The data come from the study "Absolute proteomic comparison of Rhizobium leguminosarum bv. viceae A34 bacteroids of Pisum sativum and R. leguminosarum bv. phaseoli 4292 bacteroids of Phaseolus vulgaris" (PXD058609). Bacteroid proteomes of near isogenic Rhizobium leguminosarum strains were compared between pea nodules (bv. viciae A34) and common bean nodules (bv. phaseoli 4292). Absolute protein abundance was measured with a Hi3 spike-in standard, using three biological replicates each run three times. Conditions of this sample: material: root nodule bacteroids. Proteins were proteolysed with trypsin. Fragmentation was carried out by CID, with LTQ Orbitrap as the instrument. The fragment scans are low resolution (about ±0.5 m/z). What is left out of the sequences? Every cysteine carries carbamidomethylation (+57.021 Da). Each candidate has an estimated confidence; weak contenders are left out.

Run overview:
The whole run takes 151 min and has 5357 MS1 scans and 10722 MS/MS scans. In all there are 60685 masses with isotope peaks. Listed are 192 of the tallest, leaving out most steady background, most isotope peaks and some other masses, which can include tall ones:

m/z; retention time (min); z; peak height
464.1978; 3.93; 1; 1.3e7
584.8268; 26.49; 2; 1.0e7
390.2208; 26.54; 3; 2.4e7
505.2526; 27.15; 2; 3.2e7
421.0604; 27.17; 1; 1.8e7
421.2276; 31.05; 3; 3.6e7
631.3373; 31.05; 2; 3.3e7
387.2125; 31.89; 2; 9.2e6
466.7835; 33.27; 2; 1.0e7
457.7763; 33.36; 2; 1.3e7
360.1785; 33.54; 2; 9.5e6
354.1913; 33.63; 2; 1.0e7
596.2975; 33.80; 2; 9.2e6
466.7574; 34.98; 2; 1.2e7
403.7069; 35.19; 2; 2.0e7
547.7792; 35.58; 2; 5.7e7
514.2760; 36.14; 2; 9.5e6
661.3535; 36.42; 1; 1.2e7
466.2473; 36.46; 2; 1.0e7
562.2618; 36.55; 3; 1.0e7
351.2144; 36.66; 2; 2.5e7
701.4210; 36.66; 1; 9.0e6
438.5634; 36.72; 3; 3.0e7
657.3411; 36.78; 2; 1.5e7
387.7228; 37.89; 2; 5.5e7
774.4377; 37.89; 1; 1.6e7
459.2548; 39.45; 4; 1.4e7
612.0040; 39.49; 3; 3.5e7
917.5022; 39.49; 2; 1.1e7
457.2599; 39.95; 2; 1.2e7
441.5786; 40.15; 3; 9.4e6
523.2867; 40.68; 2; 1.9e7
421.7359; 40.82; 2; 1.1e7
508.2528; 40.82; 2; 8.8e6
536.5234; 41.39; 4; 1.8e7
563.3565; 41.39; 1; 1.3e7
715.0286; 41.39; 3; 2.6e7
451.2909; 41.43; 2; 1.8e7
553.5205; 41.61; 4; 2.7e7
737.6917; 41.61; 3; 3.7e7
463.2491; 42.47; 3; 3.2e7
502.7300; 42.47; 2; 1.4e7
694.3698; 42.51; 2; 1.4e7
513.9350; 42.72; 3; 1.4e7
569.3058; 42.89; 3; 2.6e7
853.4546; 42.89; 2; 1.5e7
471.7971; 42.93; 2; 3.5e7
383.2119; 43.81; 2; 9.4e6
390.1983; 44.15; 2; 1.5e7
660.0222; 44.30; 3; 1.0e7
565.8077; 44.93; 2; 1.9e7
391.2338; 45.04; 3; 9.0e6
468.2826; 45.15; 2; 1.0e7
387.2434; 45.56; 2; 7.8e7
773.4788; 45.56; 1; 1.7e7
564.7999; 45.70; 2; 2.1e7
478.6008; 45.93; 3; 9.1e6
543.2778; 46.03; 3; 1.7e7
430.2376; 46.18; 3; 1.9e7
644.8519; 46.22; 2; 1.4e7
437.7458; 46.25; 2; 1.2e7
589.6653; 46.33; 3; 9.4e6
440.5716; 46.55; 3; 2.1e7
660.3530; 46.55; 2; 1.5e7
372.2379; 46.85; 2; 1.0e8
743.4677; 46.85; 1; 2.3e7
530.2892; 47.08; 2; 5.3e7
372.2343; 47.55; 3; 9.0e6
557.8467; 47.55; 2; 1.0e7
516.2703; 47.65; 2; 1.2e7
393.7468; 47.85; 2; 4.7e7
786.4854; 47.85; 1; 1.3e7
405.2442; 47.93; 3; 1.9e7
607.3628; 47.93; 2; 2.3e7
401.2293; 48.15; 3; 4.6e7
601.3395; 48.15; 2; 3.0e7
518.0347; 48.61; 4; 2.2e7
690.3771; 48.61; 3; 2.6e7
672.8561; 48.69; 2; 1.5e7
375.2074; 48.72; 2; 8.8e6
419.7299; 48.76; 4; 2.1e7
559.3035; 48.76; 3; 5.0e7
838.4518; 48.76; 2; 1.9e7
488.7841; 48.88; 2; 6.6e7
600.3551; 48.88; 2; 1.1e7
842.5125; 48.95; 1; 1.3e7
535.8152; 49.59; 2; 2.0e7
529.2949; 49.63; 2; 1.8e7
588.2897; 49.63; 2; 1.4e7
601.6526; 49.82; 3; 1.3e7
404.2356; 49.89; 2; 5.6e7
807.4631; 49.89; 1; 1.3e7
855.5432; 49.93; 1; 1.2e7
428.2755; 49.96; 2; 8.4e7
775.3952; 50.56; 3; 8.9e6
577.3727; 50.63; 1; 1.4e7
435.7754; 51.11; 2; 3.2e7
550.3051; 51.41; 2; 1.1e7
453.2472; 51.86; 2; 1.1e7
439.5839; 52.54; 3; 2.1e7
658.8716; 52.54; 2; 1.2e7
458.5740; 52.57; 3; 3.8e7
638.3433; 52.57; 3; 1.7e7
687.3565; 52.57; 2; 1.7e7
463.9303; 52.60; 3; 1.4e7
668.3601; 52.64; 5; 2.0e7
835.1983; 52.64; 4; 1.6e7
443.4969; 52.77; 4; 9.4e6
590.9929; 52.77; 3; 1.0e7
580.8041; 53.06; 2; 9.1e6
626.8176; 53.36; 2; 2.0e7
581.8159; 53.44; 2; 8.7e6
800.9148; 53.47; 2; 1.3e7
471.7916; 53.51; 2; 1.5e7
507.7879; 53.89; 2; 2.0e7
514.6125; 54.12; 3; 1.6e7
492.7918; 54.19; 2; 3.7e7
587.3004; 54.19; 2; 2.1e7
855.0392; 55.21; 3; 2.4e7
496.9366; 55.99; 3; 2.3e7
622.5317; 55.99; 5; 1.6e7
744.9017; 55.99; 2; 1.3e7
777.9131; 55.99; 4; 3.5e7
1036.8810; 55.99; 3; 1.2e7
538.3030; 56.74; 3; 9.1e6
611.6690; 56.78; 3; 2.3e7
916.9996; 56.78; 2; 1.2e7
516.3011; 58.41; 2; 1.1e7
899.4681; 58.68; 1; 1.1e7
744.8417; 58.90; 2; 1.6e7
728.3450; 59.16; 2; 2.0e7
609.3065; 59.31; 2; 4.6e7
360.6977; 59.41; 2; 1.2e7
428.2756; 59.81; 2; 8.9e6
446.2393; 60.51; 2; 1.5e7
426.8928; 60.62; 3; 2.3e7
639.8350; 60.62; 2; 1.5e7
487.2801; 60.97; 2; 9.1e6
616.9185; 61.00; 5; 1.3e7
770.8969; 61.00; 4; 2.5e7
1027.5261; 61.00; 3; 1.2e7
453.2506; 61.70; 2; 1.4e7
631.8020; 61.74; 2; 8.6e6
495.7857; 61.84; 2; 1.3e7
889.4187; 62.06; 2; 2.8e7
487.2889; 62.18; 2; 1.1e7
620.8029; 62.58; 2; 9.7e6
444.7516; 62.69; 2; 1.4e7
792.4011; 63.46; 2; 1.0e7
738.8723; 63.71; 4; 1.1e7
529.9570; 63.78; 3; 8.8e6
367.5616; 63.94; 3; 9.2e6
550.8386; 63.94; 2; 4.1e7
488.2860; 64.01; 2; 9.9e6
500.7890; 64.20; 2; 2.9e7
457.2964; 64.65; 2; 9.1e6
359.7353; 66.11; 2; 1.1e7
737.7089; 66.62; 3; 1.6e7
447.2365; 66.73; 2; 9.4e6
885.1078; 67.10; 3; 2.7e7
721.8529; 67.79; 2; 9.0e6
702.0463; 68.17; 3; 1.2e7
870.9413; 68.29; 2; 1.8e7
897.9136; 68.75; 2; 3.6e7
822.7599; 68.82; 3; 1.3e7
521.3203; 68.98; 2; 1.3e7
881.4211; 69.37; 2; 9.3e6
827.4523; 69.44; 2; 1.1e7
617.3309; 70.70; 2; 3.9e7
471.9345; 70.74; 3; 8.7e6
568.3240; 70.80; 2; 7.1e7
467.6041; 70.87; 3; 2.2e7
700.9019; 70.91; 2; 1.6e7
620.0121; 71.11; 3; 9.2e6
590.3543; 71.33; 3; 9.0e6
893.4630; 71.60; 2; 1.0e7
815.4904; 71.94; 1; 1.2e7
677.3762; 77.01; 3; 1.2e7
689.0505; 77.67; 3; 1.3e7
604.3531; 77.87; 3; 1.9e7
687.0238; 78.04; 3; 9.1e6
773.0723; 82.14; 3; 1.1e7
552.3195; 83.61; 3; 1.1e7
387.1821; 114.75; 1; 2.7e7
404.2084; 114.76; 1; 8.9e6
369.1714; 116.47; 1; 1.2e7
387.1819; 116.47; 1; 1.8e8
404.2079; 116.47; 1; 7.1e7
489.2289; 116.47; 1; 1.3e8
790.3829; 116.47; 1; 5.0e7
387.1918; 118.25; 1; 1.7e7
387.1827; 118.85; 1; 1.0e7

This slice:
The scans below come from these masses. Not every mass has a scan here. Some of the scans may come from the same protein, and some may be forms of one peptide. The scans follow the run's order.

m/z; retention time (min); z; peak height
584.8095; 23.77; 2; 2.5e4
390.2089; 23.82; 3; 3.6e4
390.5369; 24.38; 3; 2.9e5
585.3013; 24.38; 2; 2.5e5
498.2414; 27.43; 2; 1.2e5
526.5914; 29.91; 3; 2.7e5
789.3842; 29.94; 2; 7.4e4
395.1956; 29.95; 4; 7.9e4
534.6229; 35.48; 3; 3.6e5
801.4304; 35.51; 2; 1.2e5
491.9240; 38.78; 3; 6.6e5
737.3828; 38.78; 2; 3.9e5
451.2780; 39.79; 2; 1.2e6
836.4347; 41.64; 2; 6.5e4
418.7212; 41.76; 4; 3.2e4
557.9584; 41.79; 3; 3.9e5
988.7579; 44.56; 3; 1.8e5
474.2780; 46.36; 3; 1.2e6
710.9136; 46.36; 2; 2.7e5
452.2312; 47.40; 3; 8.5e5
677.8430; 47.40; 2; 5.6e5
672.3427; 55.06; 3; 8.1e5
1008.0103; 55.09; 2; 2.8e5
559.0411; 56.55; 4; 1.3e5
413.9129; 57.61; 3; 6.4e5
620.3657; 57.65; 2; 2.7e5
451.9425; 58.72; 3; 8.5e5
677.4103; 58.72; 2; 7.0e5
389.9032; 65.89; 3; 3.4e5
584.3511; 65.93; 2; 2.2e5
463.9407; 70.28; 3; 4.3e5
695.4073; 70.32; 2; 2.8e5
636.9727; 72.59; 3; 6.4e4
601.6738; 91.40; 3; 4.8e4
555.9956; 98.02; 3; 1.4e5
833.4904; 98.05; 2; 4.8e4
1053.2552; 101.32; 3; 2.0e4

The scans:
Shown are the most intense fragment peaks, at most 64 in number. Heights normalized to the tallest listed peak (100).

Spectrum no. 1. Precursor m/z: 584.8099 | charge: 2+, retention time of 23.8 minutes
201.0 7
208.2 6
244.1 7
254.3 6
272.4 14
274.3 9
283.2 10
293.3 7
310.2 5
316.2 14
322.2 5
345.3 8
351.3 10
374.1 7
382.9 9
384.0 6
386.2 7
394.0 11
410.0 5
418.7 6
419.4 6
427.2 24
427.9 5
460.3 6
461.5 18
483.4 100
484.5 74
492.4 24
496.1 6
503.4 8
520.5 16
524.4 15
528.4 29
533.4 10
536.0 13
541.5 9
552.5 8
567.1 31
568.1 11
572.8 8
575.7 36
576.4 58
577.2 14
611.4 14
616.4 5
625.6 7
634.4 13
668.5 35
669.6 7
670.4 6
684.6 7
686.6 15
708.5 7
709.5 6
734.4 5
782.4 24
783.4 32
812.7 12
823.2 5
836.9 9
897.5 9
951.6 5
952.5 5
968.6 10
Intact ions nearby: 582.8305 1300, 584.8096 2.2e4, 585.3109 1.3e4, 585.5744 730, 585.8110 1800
Peak annotations: y2+ (272.4), y3+ (386.2), y4+ (483.4), y5+ (611.4), y6+ (668.5), y7+ (782.4), y9+ (968.6), y10++ (528.4), b3+ (316.2), b7+ (686.6), b8+ (783.4), b9+ (897.5), y2-H2O+ (254.3), y9-NH3+ (951.6), precursor-H2O++ (575.7), y6+ isotope (669.6)
Peptide call: LSDANGKPNPR
P(correct): 0.99
Protein: LysM peptidoglycan-binding domain-containing protein (ELI19_18160, A0ABD7PW26)

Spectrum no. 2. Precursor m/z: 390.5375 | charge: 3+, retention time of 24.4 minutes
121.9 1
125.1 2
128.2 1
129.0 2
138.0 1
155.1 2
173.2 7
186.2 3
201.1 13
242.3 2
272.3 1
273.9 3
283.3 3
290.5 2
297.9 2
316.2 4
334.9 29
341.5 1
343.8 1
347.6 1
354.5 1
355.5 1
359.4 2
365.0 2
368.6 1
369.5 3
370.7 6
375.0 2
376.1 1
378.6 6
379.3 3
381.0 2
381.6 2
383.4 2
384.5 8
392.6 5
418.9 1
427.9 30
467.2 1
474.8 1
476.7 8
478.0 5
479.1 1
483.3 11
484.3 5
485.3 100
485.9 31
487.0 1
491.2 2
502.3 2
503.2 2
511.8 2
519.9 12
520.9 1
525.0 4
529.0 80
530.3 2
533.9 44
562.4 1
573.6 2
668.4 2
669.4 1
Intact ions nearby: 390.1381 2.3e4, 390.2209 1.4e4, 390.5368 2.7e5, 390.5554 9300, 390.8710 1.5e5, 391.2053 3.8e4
Against scan 1, the neutral mass is about 0.99 Da heavier. The peaks in common include scan 1's b3+, y4+ and y6+.
Peak annotations: y4+ (483.3), y6+ (668.4), y6++ (334.9), y8++ (427.9), y9++ (485.3), y10++ (529.0), b2+ (201.1), b3+ (316.2), b5+ (502.3), y10-H2O++ (519.9), a2+ (173.2), y6+ isotope (669.4)
Peptide call: LSDAN[Deamidated]GKPNPR
P(correct): 0.95
Protein: LysM peptidoglycan-binding domain-containing protein (ELI19_18160, A0ABD7PW26)

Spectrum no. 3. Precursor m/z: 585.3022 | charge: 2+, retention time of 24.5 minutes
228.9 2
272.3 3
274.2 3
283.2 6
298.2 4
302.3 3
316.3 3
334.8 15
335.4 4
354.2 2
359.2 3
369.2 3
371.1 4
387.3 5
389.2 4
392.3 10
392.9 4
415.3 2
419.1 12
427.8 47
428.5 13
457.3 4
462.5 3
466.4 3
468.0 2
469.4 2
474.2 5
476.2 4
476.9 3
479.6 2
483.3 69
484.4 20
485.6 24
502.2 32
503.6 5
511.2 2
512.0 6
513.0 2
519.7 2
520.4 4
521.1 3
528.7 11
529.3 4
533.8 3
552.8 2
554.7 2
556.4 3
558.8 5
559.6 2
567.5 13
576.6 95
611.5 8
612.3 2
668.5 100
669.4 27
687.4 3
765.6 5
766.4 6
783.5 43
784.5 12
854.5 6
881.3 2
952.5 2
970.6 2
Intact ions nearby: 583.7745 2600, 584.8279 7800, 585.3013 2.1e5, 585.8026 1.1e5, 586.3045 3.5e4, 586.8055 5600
The same neutral mass as scan 2, in a different charge state and at about the same time. Recurring here: scan 2's b3+, b5+, y4+, y6+, y6++, y8++, y9++ and y10++.
Peak annotations: y2+ (272.3), y4+ (483.3), y5+ (611.5), y6+ (668.5), y6++ (334.8), y7+ (783.5), y7++ (392.3), y8+ (854.5), y8++ (427.8), y9++ (485.6), y10++ (528.7), b3+ (316.3), b4+ (387.3), b5+ (502.2), b7+ (687.4), b8+ (784.5), y4-NH3+ (466.4), y9-NH3+ (952.5), b3-H2O+ (298.2), a4+ (359.2), precursor-H2O++ (576.6), y4+ isotope (484.4)
Peptide call: LSDAN[Deamidated]GKPNPR
P(correct): 0.99
Protein: LysM peptidoglycan-binding domain-containing protein (ELI19_18160, A0ABD7PW26)

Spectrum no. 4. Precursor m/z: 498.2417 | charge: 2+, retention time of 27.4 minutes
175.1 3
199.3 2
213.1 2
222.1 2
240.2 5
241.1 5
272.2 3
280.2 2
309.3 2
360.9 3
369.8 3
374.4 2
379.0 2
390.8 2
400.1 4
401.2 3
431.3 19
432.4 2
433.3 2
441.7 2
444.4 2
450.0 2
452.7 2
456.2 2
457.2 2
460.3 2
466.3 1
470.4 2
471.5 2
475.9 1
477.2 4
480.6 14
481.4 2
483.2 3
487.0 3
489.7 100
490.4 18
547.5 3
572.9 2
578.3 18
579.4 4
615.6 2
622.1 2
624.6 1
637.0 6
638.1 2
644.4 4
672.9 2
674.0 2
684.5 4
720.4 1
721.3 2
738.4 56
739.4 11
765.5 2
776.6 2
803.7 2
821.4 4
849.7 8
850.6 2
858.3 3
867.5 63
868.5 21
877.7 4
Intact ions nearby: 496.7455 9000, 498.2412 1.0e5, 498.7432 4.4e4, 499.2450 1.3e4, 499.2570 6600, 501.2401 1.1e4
Peak annotations: y1+ (175.1), y4+ (374.4), y5+ (431.3), y6+ (578.3), y7+ (738.4), y7++ (369.8), y8+ (867.5), b8+ (821.4), y7-NH3+ (721.3), b2-H2O+ (240.2), b3-H2O+ (400.1), precursor-H2O++ (489.7), y5+ isotope (432.4), y6+ isotope (579.4), y7+ isotope (739.4), y8+ isotope (868.5)
Peptide call: KECFGGAAR
P(correct): 0.99
Protein: LysM peptidoglycan-binding domain-containing protein (ELI19_18160, A0ABD7PW26)

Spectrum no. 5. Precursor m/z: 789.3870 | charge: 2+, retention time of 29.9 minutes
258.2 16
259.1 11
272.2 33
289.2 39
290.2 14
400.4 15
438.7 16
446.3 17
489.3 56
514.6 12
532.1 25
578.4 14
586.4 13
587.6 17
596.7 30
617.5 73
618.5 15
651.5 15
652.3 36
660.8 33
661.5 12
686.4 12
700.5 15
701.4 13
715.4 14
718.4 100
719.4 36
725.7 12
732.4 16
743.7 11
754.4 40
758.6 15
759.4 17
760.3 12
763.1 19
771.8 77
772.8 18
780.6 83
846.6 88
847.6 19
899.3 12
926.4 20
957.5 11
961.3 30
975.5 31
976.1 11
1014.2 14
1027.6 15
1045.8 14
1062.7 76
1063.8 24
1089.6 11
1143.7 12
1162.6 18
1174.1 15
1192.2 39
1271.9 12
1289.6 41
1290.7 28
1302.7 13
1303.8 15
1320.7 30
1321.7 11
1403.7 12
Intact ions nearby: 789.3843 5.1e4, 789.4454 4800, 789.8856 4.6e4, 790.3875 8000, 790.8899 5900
Peak annotations: y2+ (289.2), y4+ (489.3), y5+ (617.5), y6+ (718.4), y7+ (846.6), y8+ (975.5), y9+ (1062.7), y9++ (532.1), y10++ (596.7), y11+ (1320.7), y11++ (660.8), b2+ (258.2), b6+ (732.4), b8+ (961.3), b9+ (1089.6), b11+ (1289.6), b12+ (1403.7), y6-H2O+ (700.5), y8-H2O+ (957.5), y11-H2O+ (1302.7), precursor-H2O++ (780.6), y5+ isotope (618.5), y6+ isotope (719.4), y7+ isotope (847.6), y9+ isotope (1063.8), b11+ isotope (1290.7), y11+ isotope (1321.7)
Peptide call: AWEESEKTKAENR
P(correct): 0.99
Protein: Remorin C-terminal domain-containing protein (PHAVU_002G155800g, V7CK08, Phaseolus vulgaris)

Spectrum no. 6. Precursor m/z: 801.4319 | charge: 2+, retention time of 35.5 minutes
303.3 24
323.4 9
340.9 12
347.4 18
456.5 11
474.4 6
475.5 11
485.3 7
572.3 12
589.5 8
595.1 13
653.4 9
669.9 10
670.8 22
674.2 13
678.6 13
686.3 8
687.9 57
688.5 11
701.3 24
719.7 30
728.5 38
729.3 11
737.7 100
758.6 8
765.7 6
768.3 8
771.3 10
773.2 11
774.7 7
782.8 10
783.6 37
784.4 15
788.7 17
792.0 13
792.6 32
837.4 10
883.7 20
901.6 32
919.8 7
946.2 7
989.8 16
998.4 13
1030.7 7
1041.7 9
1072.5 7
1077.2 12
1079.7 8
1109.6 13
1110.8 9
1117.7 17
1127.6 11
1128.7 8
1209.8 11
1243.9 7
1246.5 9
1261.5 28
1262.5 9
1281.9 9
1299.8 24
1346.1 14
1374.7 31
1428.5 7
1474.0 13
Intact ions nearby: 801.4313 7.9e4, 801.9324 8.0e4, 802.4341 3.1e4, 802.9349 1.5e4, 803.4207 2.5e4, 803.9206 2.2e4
Peak annotations: y2+ (303.3), y4+ (475.5), y8+ (901.6), y9+ (1030.7), y10+ (1117.7), y12+ (1261.5), y13+ (1374.7), y13++ (687.9), y14+ (1474.0), y14++ (737.7), b5+ (485.3), b6+ (572.3), b7+ (701.3), b8+ (788.7), b11+ (1127.6), b13+ (1299.8), y12-H2O+ (1243.9), b3-H2O+ (323.4), b11-H2O+ (1109.6), b14++ or y14-H2O++ (728.5), precursor-H2O++ (792.6), b11-H2O+ isotope (1110.8), b11+ isotope (1128.7), y12+ isotope (1262.5)
Peptide call: KVIGSSESPIEGDRK
P(correct): 0.99
Protein: LysM peptidoglycan-binding domain-containing protein (ELI19_18160, A0ABD7PW26)

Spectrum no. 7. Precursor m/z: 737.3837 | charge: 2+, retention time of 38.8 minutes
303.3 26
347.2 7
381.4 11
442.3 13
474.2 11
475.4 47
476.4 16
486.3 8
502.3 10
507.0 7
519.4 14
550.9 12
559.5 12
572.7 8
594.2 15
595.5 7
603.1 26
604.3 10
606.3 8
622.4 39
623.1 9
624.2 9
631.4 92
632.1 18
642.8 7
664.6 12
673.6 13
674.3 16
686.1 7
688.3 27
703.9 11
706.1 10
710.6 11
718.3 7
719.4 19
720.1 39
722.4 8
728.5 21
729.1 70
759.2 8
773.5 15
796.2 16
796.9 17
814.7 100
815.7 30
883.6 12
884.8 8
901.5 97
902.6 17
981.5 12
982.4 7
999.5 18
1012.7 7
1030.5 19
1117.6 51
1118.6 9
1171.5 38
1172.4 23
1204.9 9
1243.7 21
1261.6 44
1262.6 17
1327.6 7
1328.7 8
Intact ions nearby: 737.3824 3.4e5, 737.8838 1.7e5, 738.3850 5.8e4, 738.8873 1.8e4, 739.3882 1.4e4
Compared with scan 6, the neutral mass is about 128.10 Da lighter. Shared peaks include scan 6's y2+, y4+, y8+, y9+, y10+ and y12+. Moved by the same mass: scan 6's b11+ to 999.5 (b10+ here), b13+ to 1171.5 (b12+ here).
Peak annotations: y2+ (303.3), y4+ (475.4), y5+ (604.3), y7+ (814.7), y8+ (901.5), y9+ (1030.5), y10+ (1117.6), y10++ (559.5), y11++ (603.1), y12+ (1261.6), y12++ (631.4), b10+ (999.5), b12+ (1171.5), b13+ (1327.6), b13++ (664.6), y9-H2O+ (1012.7), y9-H2O++ (507.0), y12-H2O++ (622.4), b10-H2O+ (981.5), precursor-H2O++ (728.5), y4+ isotope (476.4), y7+ isotope (815.7), y8+ isotope (902.6), b10-H2O+ isotope (982.4), y10+ isotope (1118.6), b12+ isotope (1172.4), y12+ isotope (1262.6)
Peptide call: VIGSSESPIEGDRK
P(correct): 0.99
Protein: LysM peptidoglycan-binding domain-containing protein (ELI19_18160, A0ABD7PW26)

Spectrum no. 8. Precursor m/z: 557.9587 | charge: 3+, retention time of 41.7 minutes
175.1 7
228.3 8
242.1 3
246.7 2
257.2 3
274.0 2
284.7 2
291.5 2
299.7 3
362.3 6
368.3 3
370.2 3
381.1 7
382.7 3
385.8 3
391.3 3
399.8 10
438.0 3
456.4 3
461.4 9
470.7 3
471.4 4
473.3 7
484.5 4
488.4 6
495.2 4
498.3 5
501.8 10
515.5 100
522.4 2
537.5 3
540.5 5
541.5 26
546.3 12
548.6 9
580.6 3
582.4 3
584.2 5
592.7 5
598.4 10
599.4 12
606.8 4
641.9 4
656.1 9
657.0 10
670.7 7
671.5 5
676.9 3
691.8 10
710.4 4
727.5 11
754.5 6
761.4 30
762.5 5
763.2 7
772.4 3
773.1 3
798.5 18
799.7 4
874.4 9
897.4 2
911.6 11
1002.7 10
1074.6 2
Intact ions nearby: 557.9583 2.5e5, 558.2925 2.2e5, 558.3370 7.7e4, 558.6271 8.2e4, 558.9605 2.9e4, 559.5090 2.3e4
Peak annotations: y4+ (362.3), y5+ (461.4), y6+ (598.4), y7+ (761.4), y9++ (473.3), y10+ (1002.7), y10++ (501.8), y11++ (537.5), b2+ (228.3), b4+ (471.4), b5+ (599.4), b7+ (727.5), b8+ (798.5), b8++ (399.8), b9+ (911.6), b9++ (456.4), b12++ (656.1), b13++ (691.8), b5-NH3+ (582.4), y7+ isotope (762.5), b8+ isotope (799.7)
Peptide call: RAENQAGAIYHVASGK
P(correct): 0.99
Protein: Gluconolaconase (A4U53_27530, A0A179BJL8)

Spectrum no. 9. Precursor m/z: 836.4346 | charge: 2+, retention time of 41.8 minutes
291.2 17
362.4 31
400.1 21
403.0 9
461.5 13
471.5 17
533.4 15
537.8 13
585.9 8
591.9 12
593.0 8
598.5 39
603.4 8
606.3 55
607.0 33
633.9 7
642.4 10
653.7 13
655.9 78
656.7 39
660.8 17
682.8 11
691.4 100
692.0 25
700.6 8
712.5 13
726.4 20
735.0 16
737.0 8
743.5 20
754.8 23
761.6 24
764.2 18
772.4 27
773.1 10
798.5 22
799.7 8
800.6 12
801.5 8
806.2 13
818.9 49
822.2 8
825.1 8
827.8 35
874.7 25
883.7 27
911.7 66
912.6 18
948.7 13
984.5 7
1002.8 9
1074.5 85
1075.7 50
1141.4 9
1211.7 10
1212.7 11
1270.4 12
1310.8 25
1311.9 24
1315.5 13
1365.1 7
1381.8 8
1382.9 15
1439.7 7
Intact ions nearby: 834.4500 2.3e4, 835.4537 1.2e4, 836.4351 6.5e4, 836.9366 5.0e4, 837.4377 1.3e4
The same neutral mass as scan 8, in a different charge state and at about the same time. Recurring here: that scan's b9+, b12++, b13++, y4+, y5+, y6+, y7+ and y10+.
Peak annotations: y3+ (291.2), y4+ (362.4), y5+ (461.5), y6+ (598.5), y7+ (761.6), y8+ (874.7), y10+ (1002.8), b4+ (471.5), b8+ (798.5), b8++ (400.1), b9+ (911.7), b10+ (1074.5), b11+ (1211.7), b12+ (1310.8), b12++ (655.9), b13+ (1381.8), b13++ (691.4), b14++ (735.0), y7-H2O+ (743.5), y10-H2O+ (984.5), a6+ (642.4), precursor-H2O++ (827.8), b8+ isotope (799.7), b9+ isotope (912.6), b12+ isotope (1311.9)
Peptide call: RAENQAGAIYHVASGK
P(correct): 0.99
Protein: Gluconolaconase (A4U53_27530, A0A179BJL8)

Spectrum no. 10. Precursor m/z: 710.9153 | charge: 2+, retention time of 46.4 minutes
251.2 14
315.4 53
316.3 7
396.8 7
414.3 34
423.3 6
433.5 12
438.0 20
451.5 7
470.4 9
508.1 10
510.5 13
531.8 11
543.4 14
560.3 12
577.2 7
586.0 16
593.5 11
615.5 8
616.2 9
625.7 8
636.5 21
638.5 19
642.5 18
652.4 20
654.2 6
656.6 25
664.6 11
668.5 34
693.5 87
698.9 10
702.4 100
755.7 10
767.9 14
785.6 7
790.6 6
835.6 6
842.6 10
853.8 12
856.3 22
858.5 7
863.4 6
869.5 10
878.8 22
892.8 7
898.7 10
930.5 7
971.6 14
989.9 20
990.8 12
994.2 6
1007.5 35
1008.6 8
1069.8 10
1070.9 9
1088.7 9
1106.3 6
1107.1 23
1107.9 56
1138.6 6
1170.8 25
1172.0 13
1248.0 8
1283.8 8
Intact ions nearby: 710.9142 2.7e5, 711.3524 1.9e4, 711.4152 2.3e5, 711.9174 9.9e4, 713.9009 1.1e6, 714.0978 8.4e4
Peak annotations: y3+ (315.4), y4+ (414.3), y5+ (543.4), y6+ (656.6), y7+ (785.6), y10+ (1069.8), y11+ (1170.8), y11++ (586.0), y12+ (1283.8), y12++ (642.5), b2+ (251.2), b4+ (451.5), b6+ (636.5), b8+ (878.8), b9+ (1007.5), y11-H2O++ (577.2), b4-H2O+ (433.5), b10-H2O+ (1088.7), a4+ (423.3), precursor-H2O++ (702.4), b9+ isotope (1008.6)
Peptide call: HLTVGKEIEVPAK
P(correct): 0.99
Protein: LysM peptidoglycan-binding domain-containing protein (ELI19_18160, A0ABD7PW26)

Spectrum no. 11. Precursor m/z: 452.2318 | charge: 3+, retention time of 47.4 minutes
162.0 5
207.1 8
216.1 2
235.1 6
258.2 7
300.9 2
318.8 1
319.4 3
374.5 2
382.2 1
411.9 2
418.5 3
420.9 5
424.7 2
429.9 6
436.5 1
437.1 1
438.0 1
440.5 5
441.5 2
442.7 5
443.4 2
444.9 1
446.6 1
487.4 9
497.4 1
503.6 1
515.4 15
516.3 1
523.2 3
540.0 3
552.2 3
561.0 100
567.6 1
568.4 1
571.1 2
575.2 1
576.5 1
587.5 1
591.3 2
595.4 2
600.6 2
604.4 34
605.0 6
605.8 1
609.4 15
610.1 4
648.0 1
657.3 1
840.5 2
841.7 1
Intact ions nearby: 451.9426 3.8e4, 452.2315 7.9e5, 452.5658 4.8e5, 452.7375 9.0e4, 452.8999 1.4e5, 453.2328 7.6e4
Peak annotations: y5+ (515.4), y5++ (258.2), y8++ (429.9), y9++ (487.4), y10++ (561.0), y11++ (604.4), b2+ (235.1), b7+ (840.5), y11-H2O++ (595.4), a2+ (207.1), y5+ isotope (516.3)
Peptide call: FSFDQSKPVGSR
P(correct): 0.99
Protein: LysM peptidoglycan-binding domain-containing protein (ELI19_18160, A0ABD7PW26)

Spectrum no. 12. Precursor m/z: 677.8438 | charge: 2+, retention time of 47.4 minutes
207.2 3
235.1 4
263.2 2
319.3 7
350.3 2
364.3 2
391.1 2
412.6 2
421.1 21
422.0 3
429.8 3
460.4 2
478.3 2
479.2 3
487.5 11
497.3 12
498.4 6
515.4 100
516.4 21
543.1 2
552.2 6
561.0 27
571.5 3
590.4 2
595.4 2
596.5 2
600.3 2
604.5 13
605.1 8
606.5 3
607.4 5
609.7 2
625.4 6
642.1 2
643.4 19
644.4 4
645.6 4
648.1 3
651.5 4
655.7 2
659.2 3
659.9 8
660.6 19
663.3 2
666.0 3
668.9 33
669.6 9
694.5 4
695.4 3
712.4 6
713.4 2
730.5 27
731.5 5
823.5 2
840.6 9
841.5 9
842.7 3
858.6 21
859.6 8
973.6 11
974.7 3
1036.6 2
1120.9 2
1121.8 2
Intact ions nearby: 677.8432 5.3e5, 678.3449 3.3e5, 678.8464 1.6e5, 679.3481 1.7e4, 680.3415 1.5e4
The same neutral mass as scan 11, at another charge and at about the same time. Shared peaks include scan 11's b2+, y5+, y9++, y10++ and y11++.
Peak annotations: y3+ (319.3), y5+ (515.4), y6+ (643.4), y7+ (730.5), y8+ (858.6), y9+ (973.6), y9++ (487.5), y10++ (561.0), y11++ (604.5), b2+ (235.1), b4+ (497.3), b6+ (712.4), b9+ (1036.6), y8-NH3+ (841.5), b3-H2O+ (364.3), b4-H2O+ (479.2), b5-H2O+ (607.4), b7-NH3+ (823.5), a2+ (207.2), y8-H2O++ or b7++ (421.1), y8-H2O+ or b7+ (840.6), precursor-H2O++ (668.9), y5+ isotope (516.4), y6+ isotope (644.4), y7+ isotope (731.5), y8-NH3+ isotope (842.7), y8+ isotope (859.6), y9+ isotope (974.7)
Peptide call: FSFDQSKPVGSR
P(correct): 0.99
Protein: LysM peptidoglycan-binding domain-containing protein (ELI19_18160, A0ABD7PW26)

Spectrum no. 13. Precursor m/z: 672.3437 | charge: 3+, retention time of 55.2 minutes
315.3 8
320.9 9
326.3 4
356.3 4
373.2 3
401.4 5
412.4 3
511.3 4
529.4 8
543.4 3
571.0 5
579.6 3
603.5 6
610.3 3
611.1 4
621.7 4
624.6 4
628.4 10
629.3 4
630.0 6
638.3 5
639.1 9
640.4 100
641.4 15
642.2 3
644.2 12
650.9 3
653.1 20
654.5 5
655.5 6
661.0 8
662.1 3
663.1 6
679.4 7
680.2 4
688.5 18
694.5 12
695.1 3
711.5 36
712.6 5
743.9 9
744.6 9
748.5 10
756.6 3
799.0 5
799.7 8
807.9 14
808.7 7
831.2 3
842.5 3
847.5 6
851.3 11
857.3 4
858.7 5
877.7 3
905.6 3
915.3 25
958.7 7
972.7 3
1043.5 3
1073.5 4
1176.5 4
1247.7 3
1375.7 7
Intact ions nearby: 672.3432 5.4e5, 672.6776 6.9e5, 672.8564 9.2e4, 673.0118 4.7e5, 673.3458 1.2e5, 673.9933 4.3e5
Peak annotations: y3+ (315.3), y5+ (543.4), y6+ (640.4), y6++ (320.9), y7+ (711.5), y7++ (356.3), y8+ (858.7), y9+ (972.7), y14++ (743.9), y15++ (807.9), y17++ (915.3), y18++ (958.7), b4+ (401.4), b5+ (529.4), b6+ (628.4), b7+ (756.6), b10+ (1043.5), b11++ (579.6), b12++ (653.1), b13+ (1375.7), b13++ (688.5), b16++ (851.3), b12-H2O++ or b12-NH3++ (644.2), y13++ or y7-NH3+ (694.5), b6+ isotope (629.3), y6+ isotope (641.4), y7+ isotope (712.6)
Peptide call: VSDVQVKDGDNFAPIDPAK
P(correct): 0.99
Protein: LysM peptidoglycan-binding domain-containing protein (ELI19_18160, A0ABD7PW26)

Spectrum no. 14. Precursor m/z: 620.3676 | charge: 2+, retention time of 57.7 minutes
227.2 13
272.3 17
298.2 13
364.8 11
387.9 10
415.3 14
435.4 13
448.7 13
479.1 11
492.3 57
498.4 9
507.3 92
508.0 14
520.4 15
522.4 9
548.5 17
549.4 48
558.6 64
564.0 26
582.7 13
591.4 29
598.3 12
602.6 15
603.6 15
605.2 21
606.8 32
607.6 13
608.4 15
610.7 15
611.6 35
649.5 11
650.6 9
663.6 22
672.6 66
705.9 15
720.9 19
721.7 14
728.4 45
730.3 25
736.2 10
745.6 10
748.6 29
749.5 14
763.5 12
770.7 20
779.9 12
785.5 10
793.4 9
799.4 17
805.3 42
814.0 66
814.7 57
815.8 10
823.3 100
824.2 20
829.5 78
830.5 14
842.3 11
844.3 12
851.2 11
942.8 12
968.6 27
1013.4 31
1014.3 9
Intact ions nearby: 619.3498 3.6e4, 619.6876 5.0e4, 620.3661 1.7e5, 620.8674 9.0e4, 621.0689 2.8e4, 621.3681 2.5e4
Peak annotations: y2+ (272.3), y3+ (435.4), y4+ (492.3), y5+ (591.4), y6+ (728.4), y6++ (364.8), y7+ (829.5), y7++ (415.3), y9+ (1013.4), y9++ (507.3), y10++ (564.0), b2+ (227.2), b3+ (298.2), b6+ (649.5), b7+ (748.6), b9+ (968.6), precursor-H2O++ (611.6), b7+ isotope (749.5), y7+ isotope (830.5), y9+ isotope (1014.3)
Peptide call: IIALTHVGYPR
P(correct): 0.99
Protein: LysM peptidoglycan-binding domain-containing protein (ELI19_18160, A0ABD7PW26)

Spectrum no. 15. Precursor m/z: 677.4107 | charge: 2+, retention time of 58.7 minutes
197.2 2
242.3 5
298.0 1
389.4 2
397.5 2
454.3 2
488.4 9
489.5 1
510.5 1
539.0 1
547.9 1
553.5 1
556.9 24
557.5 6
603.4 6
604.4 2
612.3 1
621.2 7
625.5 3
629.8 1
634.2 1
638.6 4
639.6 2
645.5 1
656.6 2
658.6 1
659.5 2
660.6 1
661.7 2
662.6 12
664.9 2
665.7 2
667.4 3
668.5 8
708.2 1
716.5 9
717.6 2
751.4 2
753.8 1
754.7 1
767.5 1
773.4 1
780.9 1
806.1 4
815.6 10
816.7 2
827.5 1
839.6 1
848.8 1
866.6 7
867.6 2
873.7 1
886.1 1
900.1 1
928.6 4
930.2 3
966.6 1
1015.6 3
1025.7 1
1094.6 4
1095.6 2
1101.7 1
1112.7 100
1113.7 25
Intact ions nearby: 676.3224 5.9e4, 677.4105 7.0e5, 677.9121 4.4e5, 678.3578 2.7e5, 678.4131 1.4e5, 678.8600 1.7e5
Peak annotations: y5+ (488.4), y6+ (603.4), y7+ (716.5), y8+ (815.6), y9+ (928.6), y10+ (1015.6), y11+ (1112.7), y11++ (556.9), y12++ (621.2), b2+ (242.3), b6+ (638.6), b7+ (751.4), b8+ (866.6), y11-H2O+ (1094.6), precursor-H2O++ (668.5), y5+ isotope (489.5), y6+ isotope (604.4), b6+ isotope (639.6), y7+ isotope (717.6), y8+ isotope (816.7), b8+ isotope (867.6), y11-H2O+ isotope (1095.6), y11+ isotope (1113.7)
Peptide call: IKPSLVLDVGGQK
P(correct): 0.99
Protein: LysM peptidoglycan-binding domain-containing protein (ELI19_18160, A0ABD7PW26)

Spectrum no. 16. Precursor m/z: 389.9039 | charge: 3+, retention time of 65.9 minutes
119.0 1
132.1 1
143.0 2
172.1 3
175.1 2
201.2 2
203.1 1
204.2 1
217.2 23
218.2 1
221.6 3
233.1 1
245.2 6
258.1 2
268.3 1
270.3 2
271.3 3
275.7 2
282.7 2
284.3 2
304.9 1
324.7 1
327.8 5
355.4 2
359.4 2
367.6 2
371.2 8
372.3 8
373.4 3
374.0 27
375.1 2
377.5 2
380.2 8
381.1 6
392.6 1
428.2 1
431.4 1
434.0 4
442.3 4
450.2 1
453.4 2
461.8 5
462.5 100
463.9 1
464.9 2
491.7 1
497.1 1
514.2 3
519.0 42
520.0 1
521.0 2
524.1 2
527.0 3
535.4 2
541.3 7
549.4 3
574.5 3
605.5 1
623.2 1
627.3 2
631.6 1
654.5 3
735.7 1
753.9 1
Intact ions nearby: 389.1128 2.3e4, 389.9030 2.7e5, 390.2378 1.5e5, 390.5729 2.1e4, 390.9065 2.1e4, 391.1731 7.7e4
Peak annotations: y4+ (442.3), y5+ (541.3), y5++ (271.3), y6+ (654.5), y6++ (327.8), y7++ (377.5), y8++ (434.0), y9++ (462.5), y10++ (519.0), b2+ (245.2), b5+ (514.2), b6+ (627.3), a2+ (217.2)
Peptide call: MIGLVLVTHGK
P(correct): 0.99
Protein: PTS fructose transporter subunit IIA (A4A59_07690, A0A154IRA7)

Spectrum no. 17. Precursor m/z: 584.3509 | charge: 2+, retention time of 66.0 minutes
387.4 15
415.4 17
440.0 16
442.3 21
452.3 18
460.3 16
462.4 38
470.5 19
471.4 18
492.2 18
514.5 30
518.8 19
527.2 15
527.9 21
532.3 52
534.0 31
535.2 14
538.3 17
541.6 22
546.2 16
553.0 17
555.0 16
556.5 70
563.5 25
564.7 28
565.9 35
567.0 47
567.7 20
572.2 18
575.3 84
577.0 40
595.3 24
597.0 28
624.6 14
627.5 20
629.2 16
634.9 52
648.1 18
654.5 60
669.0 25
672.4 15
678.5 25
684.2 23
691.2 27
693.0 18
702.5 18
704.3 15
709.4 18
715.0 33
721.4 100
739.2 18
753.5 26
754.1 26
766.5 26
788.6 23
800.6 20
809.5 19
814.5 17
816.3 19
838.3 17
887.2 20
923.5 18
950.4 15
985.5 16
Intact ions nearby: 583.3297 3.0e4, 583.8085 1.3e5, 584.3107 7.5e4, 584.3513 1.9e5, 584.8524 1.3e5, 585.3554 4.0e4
Same neutral mass as scan 16, at another charge and at about the same time. Shared peaks include that scan's b5+, b6+, y4+, y5+, y6+ and y9++.
Peak annotations: y4+ (442.3), y5+ (541.6), y6+ (654.5), y7+ (753.5), y9+ (923.5), y9++ (462.4), b4+ (415.4), b5+ (514.5), b6+ (627.5), b8-H2O+ (809.5), a4+ (387.4), precursor-H2O++ (575.3)
Peptide call: MIGLVLVTHGK
P(correct): 0.98
Protein: PTS fructose transporter subunit IIA (A4A59_07690, A0A154IRA7)

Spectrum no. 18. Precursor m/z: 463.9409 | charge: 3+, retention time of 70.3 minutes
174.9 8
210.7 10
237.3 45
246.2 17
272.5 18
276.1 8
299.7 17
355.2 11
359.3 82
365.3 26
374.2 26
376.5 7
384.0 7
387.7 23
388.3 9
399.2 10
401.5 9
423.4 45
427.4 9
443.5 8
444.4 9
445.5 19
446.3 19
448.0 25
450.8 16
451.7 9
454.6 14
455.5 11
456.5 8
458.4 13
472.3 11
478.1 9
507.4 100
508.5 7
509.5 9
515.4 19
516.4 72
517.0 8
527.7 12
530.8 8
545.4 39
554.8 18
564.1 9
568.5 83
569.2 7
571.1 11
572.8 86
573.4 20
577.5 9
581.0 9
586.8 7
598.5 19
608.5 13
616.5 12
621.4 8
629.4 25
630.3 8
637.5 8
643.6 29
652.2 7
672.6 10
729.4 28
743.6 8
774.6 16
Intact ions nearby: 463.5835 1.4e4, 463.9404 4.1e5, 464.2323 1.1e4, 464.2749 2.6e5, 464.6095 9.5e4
Peak annotations: y2+ (246.2), y3+ (359.3), y4+ (458.4), y5+ (545.4), y6+ (616.5), y7++ (374.2), y9++ (472.3), y11++ (577.5), b2+ (237.3), b7++ (387.7), b8++ (423.4), b10++ (516.4), b11++ (572.8), b12++ (608.5), y11-H2O++ (568.5), b10-H2O++ (507.4), b11-H2O++ (564.1)
Peptide call: VHPLPVMASVLAR
P(correct): 0.99
Protein: Gluconolaconase (A4U53_27530, A0A179BJL8)

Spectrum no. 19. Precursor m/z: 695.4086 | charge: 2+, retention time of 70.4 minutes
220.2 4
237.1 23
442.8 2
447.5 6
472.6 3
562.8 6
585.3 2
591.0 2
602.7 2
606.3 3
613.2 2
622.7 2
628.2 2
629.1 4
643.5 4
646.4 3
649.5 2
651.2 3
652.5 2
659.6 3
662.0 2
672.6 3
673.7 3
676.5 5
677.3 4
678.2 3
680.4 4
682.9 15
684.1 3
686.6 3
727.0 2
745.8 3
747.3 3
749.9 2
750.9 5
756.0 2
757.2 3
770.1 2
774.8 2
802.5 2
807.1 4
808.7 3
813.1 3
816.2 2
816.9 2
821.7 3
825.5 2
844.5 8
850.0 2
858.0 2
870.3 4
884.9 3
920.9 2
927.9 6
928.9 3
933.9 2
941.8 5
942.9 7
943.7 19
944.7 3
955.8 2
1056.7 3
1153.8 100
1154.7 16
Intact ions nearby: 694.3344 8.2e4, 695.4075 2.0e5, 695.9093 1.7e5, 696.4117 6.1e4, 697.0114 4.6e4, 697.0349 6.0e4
Peak annotations: y9+ (943.7), y10+ (1056.7), y11+ (1153.8), b2+ (237.1), b4+ (447.5), b6+ (643.5), y9+ isotope (944.7), y11+ isotope (1154.7)
Peptide call: VHPLPVMASVLAR
P(correct): 0.98
Protein: Gluconolaconase (A4U53_27530, A0A179BJL8)

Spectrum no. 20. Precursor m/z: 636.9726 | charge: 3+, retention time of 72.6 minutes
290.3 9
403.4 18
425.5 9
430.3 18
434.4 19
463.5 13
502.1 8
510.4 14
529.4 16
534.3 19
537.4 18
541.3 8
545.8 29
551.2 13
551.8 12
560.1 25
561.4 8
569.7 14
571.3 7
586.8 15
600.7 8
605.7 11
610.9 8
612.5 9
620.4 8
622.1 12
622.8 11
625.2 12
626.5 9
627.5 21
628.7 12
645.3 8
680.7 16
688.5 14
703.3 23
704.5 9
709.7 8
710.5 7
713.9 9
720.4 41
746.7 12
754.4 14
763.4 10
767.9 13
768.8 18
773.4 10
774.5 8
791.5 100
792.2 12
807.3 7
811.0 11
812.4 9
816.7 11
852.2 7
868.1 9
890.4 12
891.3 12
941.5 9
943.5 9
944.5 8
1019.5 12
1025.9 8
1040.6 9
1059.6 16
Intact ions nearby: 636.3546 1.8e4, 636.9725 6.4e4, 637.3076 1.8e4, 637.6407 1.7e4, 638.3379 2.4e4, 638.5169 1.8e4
Peak annotations: y2+ (290.3), y3+ (403.4), y4+ (534.3), y6+ (720.4), y7+ (791.5), b9+ (1019.5), b9++ (510.4), b10++ (560.1), b16++ (868.1), y7-H2O+ (773.4)
Peptide call: VKECSMGNLVADAMLDR
P(correct): 0.99
Protein: LysM peptidoglycan-binding domain-containing protein (ELI19_18160, A0ABD7PW26)

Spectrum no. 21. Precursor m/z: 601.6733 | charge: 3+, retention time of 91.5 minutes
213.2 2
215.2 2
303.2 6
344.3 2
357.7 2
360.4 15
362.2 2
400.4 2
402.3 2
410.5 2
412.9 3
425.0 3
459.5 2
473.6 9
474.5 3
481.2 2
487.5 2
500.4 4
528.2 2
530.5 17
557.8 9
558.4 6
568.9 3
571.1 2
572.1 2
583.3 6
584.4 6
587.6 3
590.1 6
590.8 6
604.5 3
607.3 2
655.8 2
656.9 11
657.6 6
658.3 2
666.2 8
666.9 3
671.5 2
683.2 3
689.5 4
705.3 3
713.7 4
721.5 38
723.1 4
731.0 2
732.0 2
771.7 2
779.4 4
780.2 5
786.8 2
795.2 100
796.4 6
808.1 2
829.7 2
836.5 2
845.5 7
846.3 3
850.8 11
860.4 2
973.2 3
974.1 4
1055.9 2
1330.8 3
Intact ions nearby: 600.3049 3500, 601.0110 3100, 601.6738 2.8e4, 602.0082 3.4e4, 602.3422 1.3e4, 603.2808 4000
Peak annotations: y3+ (303.2), y4+ (360.4), y5+ (473.6), y8+ (829.7), y10++ (500.4), y11++ (557.8), y14++ (721.5), y15++ (795.2), y15+++ (530.5), y16++ (845.5), b6+ (689.5), b12+ (1330.8), b12++ (666.2), y6-H2O+ (584.4), b3-H2O+ (344.3), y13++ or b12-H2O++ (656.9), y5+ isotope (474.5)
Peptide call: LTFEVVDAVVKEIGAGR
P(correct): 0.99
Protein: Alkene reductase (A4A59_29725, A0A154IBF9)

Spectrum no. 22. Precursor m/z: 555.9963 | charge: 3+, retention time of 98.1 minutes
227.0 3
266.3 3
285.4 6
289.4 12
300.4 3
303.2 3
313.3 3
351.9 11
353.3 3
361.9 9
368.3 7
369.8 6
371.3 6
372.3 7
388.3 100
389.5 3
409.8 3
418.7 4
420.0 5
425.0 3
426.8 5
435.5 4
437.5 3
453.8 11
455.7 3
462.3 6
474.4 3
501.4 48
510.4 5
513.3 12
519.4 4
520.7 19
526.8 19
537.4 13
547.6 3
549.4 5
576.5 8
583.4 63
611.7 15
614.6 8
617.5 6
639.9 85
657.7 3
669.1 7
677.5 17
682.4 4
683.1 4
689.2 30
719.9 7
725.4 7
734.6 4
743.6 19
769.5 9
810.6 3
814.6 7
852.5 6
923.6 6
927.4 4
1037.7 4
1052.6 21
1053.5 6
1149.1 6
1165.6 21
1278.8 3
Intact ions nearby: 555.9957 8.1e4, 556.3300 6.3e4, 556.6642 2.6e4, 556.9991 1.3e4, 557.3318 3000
Peak annotations: y2+ (289.4), y3+ (388.3), y4+ (501.4), y5+ (614.6), y6+ (743.6), y6++ (372.3), y7+ (814.6), y12++ (677.5), y14++ (769.5), b4+ (313.3), b9+ (852.5), b9++ (426.8), b10+ (923.6), b11+ (1052.6), b11++ (526.8), b12+ (1165.6), b12++ (583.4), b13+ (1278.8), b13++ (639.9), b14++ (689.2), y3-NH3+ (371.3), y11-H2O++ or b7+ (611.7), b11+ isotope (1053.5)
Peptide call: GAALNAIQIAELLVNR
P(correct): 0.99
Protein: Aspartate-semialdehyde dehydrogenase (A4A59_022900, A0ACD5F3X8)

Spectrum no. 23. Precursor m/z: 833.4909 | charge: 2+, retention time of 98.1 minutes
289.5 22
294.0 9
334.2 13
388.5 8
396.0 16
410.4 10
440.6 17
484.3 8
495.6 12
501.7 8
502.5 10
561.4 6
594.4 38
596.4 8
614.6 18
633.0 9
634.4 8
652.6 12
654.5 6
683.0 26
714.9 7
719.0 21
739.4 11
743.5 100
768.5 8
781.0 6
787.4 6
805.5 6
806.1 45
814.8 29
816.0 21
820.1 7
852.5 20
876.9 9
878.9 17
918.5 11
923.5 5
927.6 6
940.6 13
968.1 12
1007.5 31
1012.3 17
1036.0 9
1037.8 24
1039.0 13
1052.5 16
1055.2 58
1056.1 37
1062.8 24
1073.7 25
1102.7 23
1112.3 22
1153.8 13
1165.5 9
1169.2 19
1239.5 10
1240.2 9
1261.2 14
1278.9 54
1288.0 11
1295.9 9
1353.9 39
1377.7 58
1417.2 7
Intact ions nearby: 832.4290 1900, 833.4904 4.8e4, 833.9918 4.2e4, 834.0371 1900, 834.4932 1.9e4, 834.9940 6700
The same neutral mass as scan 22, in a different charge state and at about the same time. Shared peaks include scan 22's b11+, b13+, y2+, y3+, y4+, y5+, y6+ and y7+.
Peak annotations: y2+ (289.5), y3+ (388.5), y4+ (501.7), y5+ (614.6), y6+ (743.5), y7+ (814.8), y8+ (927.6), y12+ (1353.9), b8+ (739.4), b9+ (852.5), b10+ (923.5), b11+ (1052.5), b13+ (1278.9), b14+ (1377.7), y5-H2O+ (596.4), y9-H2O+ (1037.8), b5-NH3+ (410.4), b7-NH3+ (594.4), y9-H2O+ isotope (1039.0)
Peptide call: GAALNAIQIAELLVNR
P(correct): 0.99
Protein: Aspartate-semialdehyde dehydrogenase (A4A59_022900, A0ACD5F3X8)

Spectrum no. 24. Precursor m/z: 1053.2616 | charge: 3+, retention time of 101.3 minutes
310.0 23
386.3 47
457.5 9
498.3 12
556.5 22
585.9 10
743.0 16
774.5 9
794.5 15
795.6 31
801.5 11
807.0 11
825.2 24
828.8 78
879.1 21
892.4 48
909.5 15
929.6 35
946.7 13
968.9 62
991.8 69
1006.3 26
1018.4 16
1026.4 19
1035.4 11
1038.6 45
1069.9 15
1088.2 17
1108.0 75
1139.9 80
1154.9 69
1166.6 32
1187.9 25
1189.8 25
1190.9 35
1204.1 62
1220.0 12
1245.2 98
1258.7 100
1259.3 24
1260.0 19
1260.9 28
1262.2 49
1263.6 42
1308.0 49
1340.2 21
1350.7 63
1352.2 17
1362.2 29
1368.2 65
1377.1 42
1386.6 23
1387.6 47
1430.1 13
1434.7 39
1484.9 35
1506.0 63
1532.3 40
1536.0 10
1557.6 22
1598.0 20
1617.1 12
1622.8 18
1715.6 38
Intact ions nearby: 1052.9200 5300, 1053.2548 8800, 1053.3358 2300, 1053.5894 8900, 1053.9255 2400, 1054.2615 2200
Peak annotations: none
Peptide call: not identified

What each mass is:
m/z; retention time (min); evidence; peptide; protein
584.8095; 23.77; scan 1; LSDANGKPNPR; LysM peptidoglycan-binding domain-containing protein (A0ABD7PW26)
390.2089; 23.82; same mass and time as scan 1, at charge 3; LSDANGKPNPR; LysM peptidoglycan-binding domain-containing protein (A0ABD7PW26)
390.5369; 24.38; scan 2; LSDAN[Deamidated]GKPNPR; LysM peptidoglycan-binding domain-containing protein (A0ABD7PW26)
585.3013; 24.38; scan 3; LSDAN[Deamidated]GKPNPR; LysM peptidoglycan-binding domain-containing protein (A0ABD7PW26)
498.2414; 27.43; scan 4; KECFGGAAR; LysM peptidoglycan-binding domain-containing protein (A0ABD7PW26)
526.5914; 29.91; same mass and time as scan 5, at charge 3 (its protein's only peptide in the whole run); AWEESEKTKAENR; Remorin C-terminal domain-containing protein (V7CK08) (rests on one peptide)
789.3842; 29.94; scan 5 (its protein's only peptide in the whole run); AWEESEKTKAENR; Remorin C-terminal domain-containing protein (V7CK08) (rests on one peptide)
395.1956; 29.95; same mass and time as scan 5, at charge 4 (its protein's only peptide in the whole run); AWEESEKTKAENR; Remorin C-terminal domain-containing protein (V7CK08) (rests on one peptide)
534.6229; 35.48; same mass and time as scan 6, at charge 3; KVIGSSESPIEGDRK; LysM peptidoglycan-binding domain-containing protein (A0ABD7PW26)
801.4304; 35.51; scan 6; KVIGSSESPIEGDRK; LysM peptidoglycan-binding domain-containing protein (A0ABD7PW26)
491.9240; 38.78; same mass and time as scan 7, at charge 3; VIGSSESPIEGDRK; LysM peptidoglycan-binding domain-containing protein (A0ABD7PW26)
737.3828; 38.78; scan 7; VIGSSESPIEGDRK; LysM peptidoglycan-binding domain-containing protein (A0ABD7PW26)
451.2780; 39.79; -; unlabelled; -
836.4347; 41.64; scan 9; RAENQAGAIYHVASGK; Gluconolaconase (A0A179BJL8)
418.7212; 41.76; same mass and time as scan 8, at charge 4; RAENQAGAIYHVASGK; Gluconolaconase (A0A179BJL8)
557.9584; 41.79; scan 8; RAENQAGAIYHVASGK; Gluconolaconase (A0A179BJL8)
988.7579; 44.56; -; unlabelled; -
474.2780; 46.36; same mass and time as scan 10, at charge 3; HLTVGKEIEVPAK; LysM peptidoglycan-binding domain-containing protein (A0ABD7PW26)
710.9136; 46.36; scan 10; HLTVGKEIEVPAK; LysM peptidoglycan-binding domain-containing protein (A0ABD7PW26)
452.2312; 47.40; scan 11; FSFDQSKPVGSR; LysM peptidoglycan-binding domain-containing protein (A0ABD7PW26)
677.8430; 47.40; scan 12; FSFDQSKPVGSR; LysM peptidoglycan-binding domain-containing protein (A0ABD7PW26)
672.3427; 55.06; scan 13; VSDVQVKDGDNFAPIDPAK; LysM peptidoglycan-binding domain-containing protein (A0ABD7PW26)
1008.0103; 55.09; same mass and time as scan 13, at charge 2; VSDVQVKDGDNFAPIDPAK; LysM peptidoglycan-binding domain-containing protein (A0ABD7PW26)
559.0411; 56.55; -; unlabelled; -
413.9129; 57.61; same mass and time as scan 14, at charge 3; IIALTHVGYPR; LysM peptidoglycan-binding domain-containing protein (A0ABD7PW26)
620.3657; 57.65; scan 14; IIALTHVGYPR; LysM peptidoglycan-binding domain-containing protein (A0ABD7PW26)
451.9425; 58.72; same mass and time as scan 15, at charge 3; IKPSLVLDVGGQK; LysM peptidoglycan-binding domain-containing protein (A0ABD7PW26)
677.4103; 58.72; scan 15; IKPSLVLDVGGQK; LysM peptidoglycan-binding domain-containing protein (A0ABD7PW26)
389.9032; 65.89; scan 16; MIGLVLVTHGK; PTS fructose transporter subunit IIA (A0A154IRA7)
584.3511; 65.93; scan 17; MIGLVLVTHGK; PTS fructose transporter subunit IIA (A0A154IRA7)
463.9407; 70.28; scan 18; VHPLPVMASVLAR; Gluconolaconase (A0A179BJL8)
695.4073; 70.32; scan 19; VHPLPVMASVLAR; Gluconolaconase (A0A179BJL8)
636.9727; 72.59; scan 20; VKECSMGNLVADAMLDR; LysM peptidoglycan-binding domain-containing protein (A0ABD7PW26)
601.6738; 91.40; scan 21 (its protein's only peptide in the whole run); LTFEVVDAVVKEIGAGR; Alkene reductase (A0A154IBF9) (rests on one peptide)
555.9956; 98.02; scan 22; GAALNAIQIAELLVNR; Aspartate-semialdehyde dehydrogenase (A0ACD5F3X8)
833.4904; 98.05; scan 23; GAALNAIQIAELLVNR; Aspartate-semialdehyde dehydrogenase (A0ACD5F3X8)
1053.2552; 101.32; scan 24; unlabelled; -

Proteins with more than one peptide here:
- Scans 1, 2, 3, 4, 6, 7, 10, 11, 12, 13, 14, 15 and 20: 10 peptides of LysM peptidoglycan-binding domain-containing protein (ELI19_18160, A0ABD7PW26). These scans cover residues 58-66, 160-172, 217-227, 335-349, 353-369, 445-475 and 634-657 of its 657 residues.
- Scans 8, 9, 18 and 19: 2 peptides of Gluconolaconase (A4U53_27530, A0A179BJL8). These scans cover residues 54-66 and 124-139 of its 295 residues.